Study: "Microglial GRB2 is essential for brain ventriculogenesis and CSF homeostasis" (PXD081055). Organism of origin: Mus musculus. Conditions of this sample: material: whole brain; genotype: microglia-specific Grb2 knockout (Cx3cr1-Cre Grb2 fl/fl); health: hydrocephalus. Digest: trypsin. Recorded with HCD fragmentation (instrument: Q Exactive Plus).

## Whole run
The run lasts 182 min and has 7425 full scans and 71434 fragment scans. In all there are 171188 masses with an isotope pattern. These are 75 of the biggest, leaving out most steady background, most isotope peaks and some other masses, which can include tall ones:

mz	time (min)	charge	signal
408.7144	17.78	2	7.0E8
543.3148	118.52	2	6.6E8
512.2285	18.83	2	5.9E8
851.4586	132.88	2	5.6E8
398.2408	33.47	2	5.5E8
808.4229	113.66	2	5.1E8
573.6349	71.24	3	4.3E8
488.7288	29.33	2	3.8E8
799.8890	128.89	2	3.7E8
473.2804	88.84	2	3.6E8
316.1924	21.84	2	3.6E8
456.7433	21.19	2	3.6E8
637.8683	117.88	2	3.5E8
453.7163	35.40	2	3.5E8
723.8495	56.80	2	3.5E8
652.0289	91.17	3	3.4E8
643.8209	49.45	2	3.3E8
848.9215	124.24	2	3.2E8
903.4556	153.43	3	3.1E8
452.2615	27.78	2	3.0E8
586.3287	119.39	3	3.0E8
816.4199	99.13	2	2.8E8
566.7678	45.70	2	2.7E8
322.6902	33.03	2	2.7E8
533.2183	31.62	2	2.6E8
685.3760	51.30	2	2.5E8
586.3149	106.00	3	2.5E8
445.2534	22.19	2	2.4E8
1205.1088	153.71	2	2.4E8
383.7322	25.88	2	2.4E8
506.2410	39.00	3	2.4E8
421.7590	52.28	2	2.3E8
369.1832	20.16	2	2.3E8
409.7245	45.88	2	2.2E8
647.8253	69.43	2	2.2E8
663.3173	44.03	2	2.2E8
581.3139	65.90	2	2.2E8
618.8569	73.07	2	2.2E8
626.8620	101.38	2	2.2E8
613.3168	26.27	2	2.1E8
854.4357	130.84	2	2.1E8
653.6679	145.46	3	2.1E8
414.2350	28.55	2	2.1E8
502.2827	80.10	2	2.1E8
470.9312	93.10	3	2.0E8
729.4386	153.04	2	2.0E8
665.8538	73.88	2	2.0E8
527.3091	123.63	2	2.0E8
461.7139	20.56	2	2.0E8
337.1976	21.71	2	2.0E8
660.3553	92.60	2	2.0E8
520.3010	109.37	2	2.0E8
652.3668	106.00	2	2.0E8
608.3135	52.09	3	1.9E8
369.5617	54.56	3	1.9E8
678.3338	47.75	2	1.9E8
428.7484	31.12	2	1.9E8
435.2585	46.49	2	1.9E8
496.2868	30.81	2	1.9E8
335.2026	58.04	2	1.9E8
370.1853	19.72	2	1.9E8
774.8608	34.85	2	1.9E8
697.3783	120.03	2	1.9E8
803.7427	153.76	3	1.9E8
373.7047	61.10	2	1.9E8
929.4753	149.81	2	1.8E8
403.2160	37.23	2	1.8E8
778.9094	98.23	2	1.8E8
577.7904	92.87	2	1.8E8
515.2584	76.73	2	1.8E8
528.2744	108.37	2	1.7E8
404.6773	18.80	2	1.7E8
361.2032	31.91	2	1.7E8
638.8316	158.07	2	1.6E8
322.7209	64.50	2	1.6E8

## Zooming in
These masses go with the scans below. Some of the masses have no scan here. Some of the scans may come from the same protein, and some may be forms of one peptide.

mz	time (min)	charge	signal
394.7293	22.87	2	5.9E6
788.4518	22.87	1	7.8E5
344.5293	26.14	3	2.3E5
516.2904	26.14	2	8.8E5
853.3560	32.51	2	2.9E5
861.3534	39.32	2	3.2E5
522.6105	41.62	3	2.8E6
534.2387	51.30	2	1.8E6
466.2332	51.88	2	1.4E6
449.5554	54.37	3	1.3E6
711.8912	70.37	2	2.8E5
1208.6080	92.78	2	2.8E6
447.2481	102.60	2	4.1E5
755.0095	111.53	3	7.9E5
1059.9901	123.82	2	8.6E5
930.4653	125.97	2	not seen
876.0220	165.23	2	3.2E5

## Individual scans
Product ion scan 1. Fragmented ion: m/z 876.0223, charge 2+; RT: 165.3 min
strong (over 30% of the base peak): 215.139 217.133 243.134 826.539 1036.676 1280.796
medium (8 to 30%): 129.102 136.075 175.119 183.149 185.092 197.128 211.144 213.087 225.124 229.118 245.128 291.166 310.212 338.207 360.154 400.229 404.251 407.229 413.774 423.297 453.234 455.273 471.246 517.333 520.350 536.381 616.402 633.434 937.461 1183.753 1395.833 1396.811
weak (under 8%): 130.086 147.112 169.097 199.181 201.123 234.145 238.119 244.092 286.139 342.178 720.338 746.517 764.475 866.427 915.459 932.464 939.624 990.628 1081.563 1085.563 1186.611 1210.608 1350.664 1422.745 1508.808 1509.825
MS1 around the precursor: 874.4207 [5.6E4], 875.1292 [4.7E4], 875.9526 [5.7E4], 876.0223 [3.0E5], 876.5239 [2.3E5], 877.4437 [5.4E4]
Fragment ions:
y1 +K 147.112
y2 +S 234.145
y3 +G 291.166
y4 +I 404.251
y5 +I 517.333
y6 +V 616.402
y8 +PL 826.539
y8^2 413.774
y9 +I 939.624
y10 +P 1036.676
y11 +F 1183.753
y12 +P 1280.796
y13 +D 1395.833
b2 +EL 243.134
b4 +ID 471.246
y1-H2O 129.102
y1-NH3 130.086
b2-H2O 225.124
b3-H2O 338.207
b4-H2O 453.234
a2 215.139
PI-CO internal 183.149
DP-CO internal 185.092
ID-CO internal 201.123
PI internal 211.144
DP internal 213.087
PF-CO internal 217.133
ID internal 229.118
PF internal 245.128
PLV internal 310.212
PFP internal 342.178
DPF internal 360.154
IPLV internal 423.297
PIPLV internal 520.350
PLVII internal 536.381
PIPLVI internal 633.434
Match: ELIDPFPIPLVIIGSK (99%)
From: Cytoplasmic dynein 2 light intermediate chain 1 (Dync2li1, Q8K0T2)

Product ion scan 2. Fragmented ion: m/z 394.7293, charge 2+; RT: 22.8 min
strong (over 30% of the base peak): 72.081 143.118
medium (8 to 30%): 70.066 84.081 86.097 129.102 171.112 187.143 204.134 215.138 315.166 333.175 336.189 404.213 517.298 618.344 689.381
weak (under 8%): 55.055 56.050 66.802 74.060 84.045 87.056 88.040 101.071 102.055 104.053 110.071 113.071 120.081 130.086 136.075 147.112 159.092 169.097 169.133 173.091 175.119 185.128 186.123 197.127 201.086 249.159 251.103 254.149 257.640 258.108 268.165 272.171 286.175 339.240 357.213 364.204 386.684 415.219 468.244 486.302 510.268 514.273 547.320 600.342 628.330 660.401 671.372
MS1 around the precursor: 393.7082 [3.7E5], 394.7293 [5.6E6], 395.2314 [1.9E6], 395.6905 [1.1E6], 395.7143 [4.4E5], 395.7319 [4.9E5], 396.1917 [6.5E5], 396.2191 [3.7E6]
Fragment ions:
y1 +K 147.112
y2 +G 204.134
y3 +E 333.175
y4 +A 404.213
y5 +L 517.298
y6 +T 618.344
y7 +A 689.381
b2 +VA 171.112
y1-H2O 129.102
y1-NH3 130.086
y2-H2O 186.123
y3-H2O 315.166
y7-H2O 671.372
y7-H2O^2 336.189
b3-H2O 254.149
a2 143.118
AT internal 173.091
LA internal 185.128
TL-CO internal 187.143
TL-H2O internal 197.127
AE internal 201.086
TL internal 215.138
AEG internal 258.108
ATL-H2O internal 268.165
ATL internal 286.175
ATLA internal 357.213
TLAE internal 415.219
imm. V 72.081
imm. T 74.060
imm. E-H2O 84.045
imm. K-NH3 84.081
imm. L/I 86.097
imm. E 102.055
Match: VATLAEGK (99%)
From: ADP-ribosylation factor GTPase-activating protein 1 (Arfgap1, Q9EPJ9)

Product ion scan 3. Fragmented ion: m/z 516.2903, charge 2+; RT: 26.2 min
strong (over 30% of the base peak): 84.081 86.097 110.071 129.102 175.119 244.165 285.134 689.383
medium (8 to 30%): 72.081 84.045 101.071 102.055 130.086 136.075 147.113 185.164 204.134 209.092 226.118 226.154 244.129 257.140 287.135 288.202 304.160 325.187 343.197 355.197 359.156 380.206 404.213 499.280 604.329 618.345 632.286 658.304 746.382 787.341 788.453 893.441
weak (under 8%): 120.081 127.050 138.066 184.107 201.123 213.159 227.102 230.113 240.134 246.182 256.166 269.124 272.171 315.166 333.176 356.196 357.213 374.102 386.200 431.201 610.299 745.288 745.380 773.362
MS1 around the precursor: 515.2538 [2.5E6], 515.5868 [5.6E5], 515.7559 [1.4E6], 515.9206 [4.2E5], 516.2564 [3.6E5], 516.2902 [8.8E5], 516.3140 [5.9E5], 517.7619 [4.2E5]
Against scan 2, this peptide measures about 243.12 Da heavier. Recurring here: that scan's y1, y2, y3, y4, y6 and y7.
Fragment ions:
y1 +K 147.113
y2 +G 204.134
y3 +E 333.176
y4 +A 404.213
y6 +TL 618.345
y7 +A 689.383
y8 +V 788.453
b2 +DK 244.129
b3 +V 343.197
y1-H2O 129.102
y1-NH3 130.086
y3-H2O 315.166
y4-H2O 386.200
b2-H2O 226.118
b2-NH3 227.102
b3-H2O 325.187
ATLA internal 357.213
imm. V 72.081
imm. E-H2O 84.045
imm. K-NH3 84.081
imm. L/I 86.097
imm. E 102.055
Match: DKVATLAEGK (99%)
From: ADP-ribosylation factor GTPase-activating protein 1 (Arfgap1, Q9EPJ9)

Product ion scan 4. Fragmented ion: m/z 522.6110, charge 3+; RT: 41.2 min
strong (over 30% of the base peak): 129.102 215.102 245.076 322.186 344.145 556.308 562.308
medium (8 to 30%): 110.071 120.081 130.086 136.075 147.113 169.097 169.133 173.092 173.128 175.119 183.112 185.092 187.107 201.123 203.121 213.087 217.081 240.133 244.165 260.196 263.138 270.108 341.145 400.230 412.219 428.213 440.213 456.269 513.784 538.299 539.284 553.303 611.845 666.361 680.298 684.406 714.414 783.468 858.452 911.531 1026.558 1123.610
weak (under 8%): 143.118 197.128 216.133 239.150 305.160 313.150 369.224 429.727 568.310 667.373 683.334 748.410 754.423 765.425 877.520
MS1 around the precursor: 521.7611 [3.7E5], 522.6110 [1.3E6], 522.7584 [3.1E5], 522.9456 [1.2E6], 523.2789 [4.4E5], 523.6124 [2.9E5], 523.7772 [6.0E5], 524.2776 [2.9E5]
Fragment ions:
y1 +K 147.113
y5 556.308
y6 +K 684.406
y7 +V 783.468
y9 +GA 911.531
y9^2 456.269
y10 +D 1026.558
y10^2 513.784
y11 +P 1123.610
y11^2 562.308
y12^2 +V 611.845
b2 +VD 215.102
b3 +E 344.145
y1-H2O 129.102
y1-NH3 130.086
y3-NH3^2 173.092
y5-H2O 538.299
y5-NH3 539.284
y6-NH3 667.373
y11-H2O^2 553.303
a2 187.107
VP-CO internal 169.133
PD-CO internal 185.092
VP internal 197.128
PD internal 213.087
DE-CO internal 217.081
DE internal 245.076
PDG internal 270.108
PTN internal 313.150
PDGA internal 341.145
PDGAV internal 440.213
PDGAVK internal 568.310
Match: VDEVPDGAVKPPTNK (99%)
From: PC4 and SFRS1-interacting protein (Psip1, Q99JF8)

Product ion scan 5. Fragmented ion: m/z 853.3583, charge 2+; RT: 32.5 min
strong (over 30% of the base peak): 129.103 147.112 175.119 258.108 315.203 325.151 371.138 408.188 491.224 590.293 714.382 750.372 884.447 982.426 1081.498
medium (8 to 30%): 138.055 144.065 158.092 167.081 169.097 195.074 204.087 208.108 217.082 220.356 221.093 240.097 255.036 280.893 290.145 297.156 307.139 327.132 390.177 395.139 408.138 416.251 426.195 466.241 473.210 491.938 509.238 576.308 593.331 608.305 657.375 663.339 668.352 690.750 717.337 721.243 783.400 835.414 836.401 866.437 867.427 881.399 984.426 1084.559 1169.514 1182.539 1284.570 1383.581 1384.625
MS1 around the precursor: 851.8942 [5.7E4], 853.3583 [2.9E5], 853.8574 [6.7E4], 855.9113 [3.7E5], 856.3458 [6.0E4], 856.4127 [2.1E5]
Fragment ions:
y1 +R 175.119
y6 576.308
y7 +S 663.339
y8 +S 750.372
y9 +M 881.399
y12 +NSS 1169.514
b2 +EQ 258.108
y1-NH3 158.092
b2-H2O 240.097
b3-H2O 371.138
Match: EQMM(+15.99)NSSMSSGSGSLR picked at isotope +1 (85%) / anything else (15%)
From: Disks large homolog 3 (Dlg3, P70175)

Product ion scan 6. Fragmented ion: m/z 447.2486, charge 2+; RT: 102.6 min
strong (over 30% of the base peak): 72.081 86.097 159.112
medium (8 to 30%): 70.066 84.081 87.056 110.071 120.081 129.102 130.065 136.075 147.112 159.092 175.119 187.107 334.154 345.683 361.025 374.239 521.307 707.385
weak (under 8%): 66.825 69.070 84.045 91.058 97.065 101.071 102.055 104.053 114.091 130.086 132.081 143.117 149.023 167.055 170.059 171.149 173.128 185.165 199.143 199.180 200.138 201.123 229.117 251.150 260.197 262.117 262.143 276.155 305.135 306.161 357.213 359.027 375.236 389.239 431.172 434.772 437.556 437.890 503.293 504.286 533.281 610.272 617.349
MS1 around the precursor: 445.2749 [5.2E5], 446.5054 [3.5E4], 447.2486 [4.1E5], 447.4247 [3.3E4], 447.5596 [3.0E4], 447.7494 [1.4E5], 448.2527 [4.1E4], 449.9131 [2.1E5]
Fragment ions:
y1 +K 147.112
y2 +L 260.197
y3 +N 374.239
y4 +F 521.307
y5 +W 707.385
b2 +SV 187.107
y1-H2O 129.102
y1-NH3 130.086
y3-NH3 357.213
y4-H2O 503.293
y4-NH3 504.286
y5-NH3^2 345.683
a2 159.112
FN internal 262.117
WF-CO internal 306.161
WF internal 334.154
imm. V 72.081
imm. K-NH3 84.081
imm. L/I 86.097
imm. N 87.056
imm. F 120.081
imm. W 159.092
Match: SVWFNLK (99%)
From: Small ribosomal subunit protein uS5m (Mrps5, Q99N87)

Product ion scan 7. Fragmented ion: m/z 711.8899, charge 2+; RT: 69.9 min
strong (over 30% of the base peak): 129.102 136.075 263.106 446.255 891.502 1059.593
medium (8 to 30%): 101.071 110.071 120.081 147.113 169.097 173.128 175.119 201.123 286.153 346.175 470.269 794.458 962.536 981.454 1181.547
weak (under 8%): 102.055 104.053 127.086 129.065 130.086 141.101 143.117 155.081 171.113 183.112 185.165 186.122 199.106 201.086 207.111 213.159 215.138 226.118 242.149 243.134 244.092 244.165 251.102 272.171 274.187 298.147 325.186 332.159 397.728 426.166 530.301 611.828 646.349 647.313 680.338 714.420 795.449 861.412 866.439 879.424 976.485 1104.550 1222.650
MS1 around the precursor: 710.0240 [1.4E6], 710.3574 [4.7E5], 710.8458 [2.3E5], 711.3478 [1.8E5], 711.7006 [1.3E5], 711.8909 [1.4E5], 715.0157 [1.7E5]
Fragment ions:
y1 +R 175.119
y4 +PPT 470.269
y7 +PQV 794.458
y7^2 397.728
y8 +P 891.502
y8^2 446.255
y9 +A 962.536
y10 +P 1059.593
y10^2 530.301
y11 +Y 1222.650
y11^2 611.828
b2 +VT 201.123
b2-H2O 183.112
b3-H2O 346.175
a2 173.128
PA-CO internal 141.101
PA internal 169.097
PT-CO internal 171.113
PT internal 199.106
PQ internal 226.118
PQV internal 325.186
YPA internal 332.159
imm. Q 101.071
imm. Y 136.075
Match: VTYPAPPQVPPTR (99%)
From: Disks large homolog 3 (Dlg3, P70175)

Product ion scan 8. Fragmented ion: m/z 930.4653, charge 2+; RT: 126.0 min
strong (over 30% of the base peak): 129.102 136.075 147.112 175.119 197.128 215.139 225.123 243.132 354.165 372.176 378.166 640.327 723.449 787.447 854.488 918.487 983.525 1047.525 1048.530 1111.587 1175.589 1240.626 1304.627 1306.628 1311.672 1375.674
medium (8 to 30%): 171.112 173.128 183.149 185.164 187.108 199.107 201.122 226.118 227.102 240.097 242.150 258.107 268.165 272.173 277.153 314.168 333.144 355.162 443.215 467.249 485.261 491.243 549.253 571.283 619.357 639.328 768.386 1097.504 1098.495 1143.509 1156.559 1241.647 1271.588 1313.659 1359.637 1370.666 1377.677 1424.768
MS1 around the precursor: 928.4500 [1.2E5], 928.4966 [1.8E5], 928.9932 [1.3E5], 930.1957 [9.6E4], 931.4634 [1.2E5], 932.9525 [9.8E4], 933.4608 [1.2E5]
Fragment ions:
y1 +R 175.119
y5 619.357
y7 +PA 787.447
y8 +M 918.487
y9 +E 1047.525
y10 +Q 1175.589
y11 +E 1304.627
y12 +A 1375.674
b2 +EI 243.132
b3 +E 372.176
b4 +I 485.261
y7-CH4SO 723.449
y8-CH4SO 854.488
y9-CH4SO 983.525
y10-CH4SO 1111.587
y11-CH4SO 1240.626
y12-CH4SO 1311.672
b2-H2O 225.123
b3-H2O 354.165
b4-H2O 467.249
a2 215.139
EIA internal 314.168
EIAE internal 443.215
y9 iso1 1048.530
Match: EIEIAEQEMPALM(+15.99)ALR (99%)
From: Putative adenosylhomocysteinase 3 (Ahcyl2, Q68FL4)

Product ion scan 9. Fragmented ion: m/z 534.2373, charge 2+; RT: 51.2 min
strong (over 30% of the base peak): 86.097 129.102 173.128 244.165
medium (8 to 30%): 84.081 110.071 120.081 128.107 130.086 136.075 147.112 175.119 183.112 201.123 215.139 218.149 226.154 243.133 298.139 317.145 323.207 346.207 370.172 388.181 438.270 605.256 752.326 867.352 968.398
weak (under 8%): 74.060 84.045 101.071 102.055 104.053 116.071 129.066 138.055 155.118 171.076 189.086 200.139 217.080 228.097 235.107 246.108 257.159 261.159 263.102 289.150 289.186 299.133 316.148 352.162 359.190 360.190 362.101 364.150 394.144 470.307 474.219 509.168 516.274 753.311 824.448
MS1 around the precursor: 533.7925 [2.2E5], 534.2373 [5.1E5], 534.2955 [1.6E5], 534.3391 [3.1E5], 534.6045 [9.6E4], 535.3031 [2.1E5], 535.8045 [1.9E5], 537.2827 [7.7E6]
Fragment ions:
y1 +K 147.112
y2 +P 244.165
y3 +D 359.190
y4 +D 474.219
y5 +M 605.256
y6 +F 752.326
y7 +D 867.352
y8 +T 968.398
b2 +VT 201.123
b3 +D 316.148
y1-H2O 129.102
y1-NH3 130.086
y2-H2O 226.154
b2-H2O 183.112
b3-H2O 298.139
a2 173.128
MDD internal 362.101
TDF internal 364.150
DFM internal 394.144
DFMD internal 509.168
imm. T 74.060
imm. K-NH3 84.081
imm. M 104.053
imm. F 120.081
Match: VTDFMDDPK (99%)
From: Protein IMPACT (Impact, O55091)

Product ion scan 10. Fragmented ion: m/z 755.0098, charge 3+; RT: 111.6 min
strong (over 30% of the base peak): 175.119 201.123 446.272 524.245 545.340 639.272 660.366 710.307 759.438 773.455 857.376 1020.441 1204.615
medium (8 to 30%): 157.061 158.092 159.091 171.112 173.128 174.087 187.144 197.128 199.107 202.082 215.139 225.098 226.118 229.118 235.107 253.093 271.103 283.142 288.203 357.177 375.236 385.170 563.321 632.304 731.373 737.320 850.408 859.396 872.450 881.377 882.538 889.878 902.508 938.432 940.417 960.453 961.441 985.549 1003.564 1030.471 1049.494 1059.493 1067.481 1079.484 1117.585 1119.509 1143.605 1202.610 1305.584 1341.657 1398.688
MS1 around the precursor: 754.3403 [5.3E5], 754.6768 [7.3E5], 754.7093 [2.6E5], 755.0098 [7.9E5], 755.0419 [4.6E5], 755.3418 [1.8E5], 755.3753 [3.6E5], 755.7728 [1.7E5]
Fragment ions:
y1 +R 175.119
y2 +L 288.203
y3 +S 375.236
y4 +A 446.272
y5 +V 545.340
y6 +D 660.366
y7 +I 773.455
y10 +NTE 1117.585
y11 +S 1204.615
y13 +GH 1398.688
y1-NH3 158.092
Match: SC(+57.02)IVC(+57.02)NMGHSNTEIDVASLR (95%)
From: Putative adenosylhomocysteinase 3 (Ahcyl2, Q68FL4)

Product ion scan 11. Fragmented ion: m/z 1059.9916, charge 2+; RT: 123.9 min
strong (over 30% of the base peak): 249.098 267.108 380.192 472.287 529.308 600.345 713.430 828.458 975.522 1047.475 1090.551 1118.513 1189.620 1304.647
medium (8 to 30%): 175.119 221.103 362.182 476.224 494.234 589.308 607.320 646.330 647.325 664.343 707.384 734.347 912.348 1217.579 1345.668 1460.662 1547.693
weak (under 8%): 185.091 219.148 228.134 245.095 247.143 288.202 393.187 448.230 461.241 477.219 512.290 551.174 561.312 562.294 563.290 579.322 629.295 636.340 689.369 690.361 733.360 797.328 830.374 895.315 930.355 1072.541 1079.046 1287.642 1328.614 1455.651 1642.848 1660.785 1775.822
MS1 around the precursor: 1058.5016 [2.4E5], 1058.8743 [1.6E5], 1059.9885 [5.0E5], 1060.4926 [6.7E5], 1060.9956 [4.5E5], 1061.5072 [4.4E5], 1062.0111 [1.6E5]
Fragment ions:
y1 +R 175.119
y2 +I 288.202
y4 +PS 472.287
y5 +G 529.308
y6 +A 600.345
y7 +I 713.430
y8 +D 828.458
y9 +F 975.522
y10 +D 1090.551
y11 +V 1189.620
y12 +D 1304.647
y13 +C(+47.98) 1455.651
b2 +EH 267.108
b3 +I 380.192
b4 +N 494.234
b5 +L 607.320
b6 +G 664.343
b8 +C(+47.98)D 930.355
y10-H2O 1072.541
b2-H2O 249.098
b3-H2O 362.182
b4-H2O 476.224
b5-H2O 589.308
b6-H2O 646.330
b7-H2O 797.328
b8-H2O 912.348
a5 579.322
PS internal 185.091
IN internal 228.134
Match: EHINLGC(+47.98)DVDFDIAGPSIR (90%)
From: Non-selective voltage-gated ion channel VDAC1 (Vdac1, Q60932)

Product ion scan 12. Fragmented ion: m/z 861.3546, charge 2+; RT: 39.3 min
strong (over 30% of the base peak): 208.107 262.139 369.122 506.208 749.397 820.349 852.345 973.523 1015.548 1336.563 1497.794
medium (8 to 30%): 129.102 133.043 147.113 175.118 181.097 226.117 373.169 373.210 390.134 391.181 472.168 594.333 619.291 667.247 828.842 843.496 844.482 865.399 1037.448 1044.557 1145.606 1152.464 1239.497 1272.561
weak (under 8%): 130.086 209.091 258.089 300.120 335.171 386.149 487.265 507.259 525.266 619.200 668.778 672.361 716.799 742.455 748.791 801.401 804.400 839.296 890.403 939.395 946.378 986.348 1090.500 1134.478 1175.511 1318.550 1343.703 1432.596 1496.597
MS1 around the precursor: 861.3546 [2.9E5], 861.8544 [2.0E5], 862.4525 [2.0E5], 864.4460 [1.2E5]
Fragment ions:
y1 +K 147.113
y2 +D 262.139
y3 +E 391.181
y4 +D 506.208
y5 +I 619.291
y7 +M(+15.99)V 865.399
y9 +GD 1037.448
y10 +D 1152.464
y11 +S 1239.497
y12 +P 1336.563
y12^2 668.778
y13 +C(+57.02) 1496.597
y13^2 748.791
b2 +QP 226.117
b3 +C(+57.02) 386.149
y1-H2O 129.102
y1-NH3 130.086
y3-H2O 373.169
y7-CH4SO 801.401
y10-H2O 1134.478
y12-CH4SO 1272.561
y12-H2O 1318.550
y13-CH4SO^2 716.799
b2-H2O 208.107
b2-NH3 209.091
b3-NH3 369.122
b6-H2O 667.247
b8-H2O 839.296
b9-H2O 986.348
precursor-H2O^2 852.345
PC(+57.02) internal 258.089
PSD internal 300.120
PSDGD internal 472.168
PSDGDM(+15.99) internal 619.200
imm. C(cam) 133.043
Match: QPC(+57.02)PSDGDM(+15.99)VIDEDK (99%)
From: PC4 and SFRS1-interacting protein (Psip1, Q99JF8)

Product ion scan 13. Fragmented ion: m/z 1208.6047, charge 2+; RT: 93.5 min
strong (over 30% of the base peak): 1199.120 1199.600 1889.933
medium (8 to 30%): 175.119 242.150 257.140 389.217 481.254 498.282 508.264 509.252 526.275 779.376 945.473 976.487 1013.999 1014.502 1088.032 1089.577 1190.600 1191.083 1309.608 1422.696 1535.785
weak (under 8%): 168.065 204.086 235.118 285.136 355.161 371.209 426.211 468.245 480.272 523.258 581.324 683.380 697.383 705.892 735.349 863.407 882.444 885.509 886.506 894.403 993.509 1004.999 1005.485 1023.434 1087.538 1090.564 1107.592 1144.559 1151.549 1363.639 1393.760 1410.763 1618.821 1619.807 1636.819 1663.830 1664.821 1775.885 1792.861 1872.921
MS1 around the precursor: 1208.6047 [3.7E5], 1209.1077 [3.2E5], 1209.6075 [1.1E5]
Fragment ions: none made
Match: unassigned
Some peaks fit a peptide that may have been co-isolated: QLFHPEQLITGKEDAANNYAR (2+, m/z 1208.11): y1 175.119, b2 242.150, b3 389.217, b4 526.275, y7 779.376, y8 894.403, b8 993.509, y10 1151.549, y12 1309.608, y13 1422.696, y14 1535.785, y15 1663.830, y17 1889.933

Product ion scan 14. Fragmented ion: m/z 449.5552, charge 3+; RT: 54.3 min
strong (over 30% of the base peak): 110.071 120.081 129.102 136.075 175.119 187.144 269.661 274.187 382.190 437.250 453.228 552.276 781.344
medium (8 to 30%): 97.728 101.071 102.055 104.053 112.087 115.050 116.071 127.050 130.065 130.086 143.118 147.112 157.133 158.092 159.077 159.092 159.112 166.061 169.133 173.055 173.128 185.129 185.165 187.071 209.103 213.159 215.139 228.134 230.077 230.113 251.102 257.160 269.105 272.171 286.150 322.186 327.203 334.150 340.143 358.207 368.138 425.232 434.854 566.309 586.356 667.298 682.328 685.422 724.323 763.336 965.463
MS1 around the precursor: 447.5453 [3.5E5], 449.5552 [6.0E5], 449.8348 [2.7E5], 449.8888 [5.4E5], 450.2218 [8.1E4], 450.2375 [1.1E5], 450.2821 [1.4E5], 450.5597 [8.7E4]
Fragment ions:
y1 +R 175.119
y2 +V 274.187
y3 +Y 437.250
y4 +D 552.276
y5 +D 667.298
y5^2 334.150
y6 +G 724.323
y7 +G 781.344
y9 +AI 965.463
b3 +LMH 382.190
b4 +A 453.228
b5 +I 566.309
y1-NH3 158.092
y2-NH3 257.160
y7-H2O 763.336
a4 425.232
GG internal 115.050
AI-CO internal 157.133
GD internal 173.055
AI internal 185.129
HA internal 209.103
IGG internal 228.134
GGD internal 230.077
MH internal 269.105
HAI internal 322.186
MHA internal 340.143
imm. M 104.053
imm. H 110.071
imm. R-NH3 112.087
imm. Y 136.075
Match: LMHAIGGDDYVR (99%)
From: Prenylcysteine oxidase 1 (Pcyox1, Q9CQF9)

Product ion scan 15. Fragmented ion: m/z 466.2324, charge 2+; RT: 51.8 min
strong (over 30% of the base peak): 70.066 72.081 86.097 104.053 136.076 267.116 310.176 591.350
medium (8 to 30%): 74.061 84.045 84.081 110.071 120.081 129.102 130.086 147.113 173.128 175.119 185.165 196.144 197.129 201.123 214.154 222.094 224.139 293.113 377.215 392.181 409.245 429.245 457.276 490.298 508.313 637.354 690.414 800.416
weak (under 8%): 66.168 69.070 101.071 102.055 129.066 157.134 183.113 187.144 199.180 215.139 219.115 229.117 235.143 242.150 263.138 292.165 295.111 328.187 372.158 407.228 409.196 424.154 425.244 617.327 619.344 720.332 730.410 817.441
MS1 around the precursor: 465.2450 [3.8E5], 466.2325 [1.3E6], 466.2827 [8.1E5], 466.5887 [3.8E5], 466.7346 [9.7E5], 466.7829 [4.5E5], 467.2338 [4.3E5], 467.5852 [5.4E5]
Fragment ions:
y1 +K 147.113
y2 +Y 310.176
y3 +V 409.245
y4 +V 508.313
y5 +E 637.354
y6 +Y 800.416
b2 +MY 295.111
b3 +E 424.154
y1-H2O 129.102
y1-NH3 130.086
y2-H2O 292.165
y5-H2O 619.344
a2 267.116
EVV internal 328.187
YEV internal 392.181
imm. V 72.081
imm. E-H2O 84.045
imm. K-NH3 84.081
imm. E 102.055
imm. M 104.053
imm. Y 136.076
Match: MYEVVYK (99%)
From: Prenylcysteine oxidase 1 (Pcyox1, Q9CQF9)

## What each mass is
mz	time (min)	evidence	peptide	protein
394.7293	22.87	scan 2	VATLAEGK	Arfgap1
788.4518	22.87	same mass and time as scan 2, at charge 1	VATLAEGK	Arfgap1
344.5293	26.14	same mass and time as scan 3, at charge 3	DKVATLAEGK	Arfgap1
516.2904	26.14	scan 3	DKVATLAEGK	Arfgap1
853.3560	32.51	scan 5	EQMM(+15.99)NSSMSSGSGSLR picked at isotope +1	Dlg3
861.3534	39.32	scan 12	QPC(+57.02)PSDGDM(+15.99)VIDEDK	Psip1
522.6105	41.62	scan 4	VDEVPDGAVKPPTNK	Psip1
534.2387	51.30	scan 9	VTDFMDDPK	Impact
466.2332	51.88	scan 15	MYEVVYK	Pcyox1
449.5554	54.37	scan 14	LMHAIGGDDYVR	Pcyox1
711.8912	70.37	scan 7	VTYPAPPQVPPTR	Dlg3
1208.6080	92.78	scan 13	unassigned	-
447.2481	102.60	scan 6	SVWFNLK	Mrps5
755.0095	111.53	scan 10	SC(+57.02)IVC(+57.02)NMGHSNTEIDVASLR	Ahcyl2
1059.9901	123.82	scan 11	EHINLGC(+47.98)DVDFDIAGPSIR	Vdac1
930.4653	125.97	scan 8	EIEIAEQEMPALM(+15.99)ALR	Ahcyl2
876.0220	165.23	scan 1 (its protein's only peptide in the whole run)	ELIDPFPIPLVIIGSK	Dync2li1 (rests on one peptide)

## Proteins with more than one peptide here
- Scans 2 and 3: 2 peptides of ADP-ribosylation factor GTPase-activating protein 1 (Arfgap1, Q9EPJ9). These scans cover residues 113-122 of its 414 residues.
- Scans 4 and 12: 2 peptides of PC4 and SFRS1-interacting protein (Psip1, Q99JF8). These scans cover residues 25-39 and 201-215 of its 528 residues.
- Scans 5 and 7: 2 peptides of Disks large homolog 3 (Dlg3, P70175). These scans cover residues 372-384 and 500-515 of its 849 residues.
- Scans 8 and 10: 2 peptides of Putative adenosylhomocysteinase 3 (Ahcyl2, Q68FL4). These scans cover residues 202-217 and 474-493 of its 613 residues.
- Scans 14 and 15: 2 peptides of Prenylcysteine oxidase 1 (Pcyox1, Q9CQF9). These scans cover residues 182-193 and 292-298 of its 505 residues.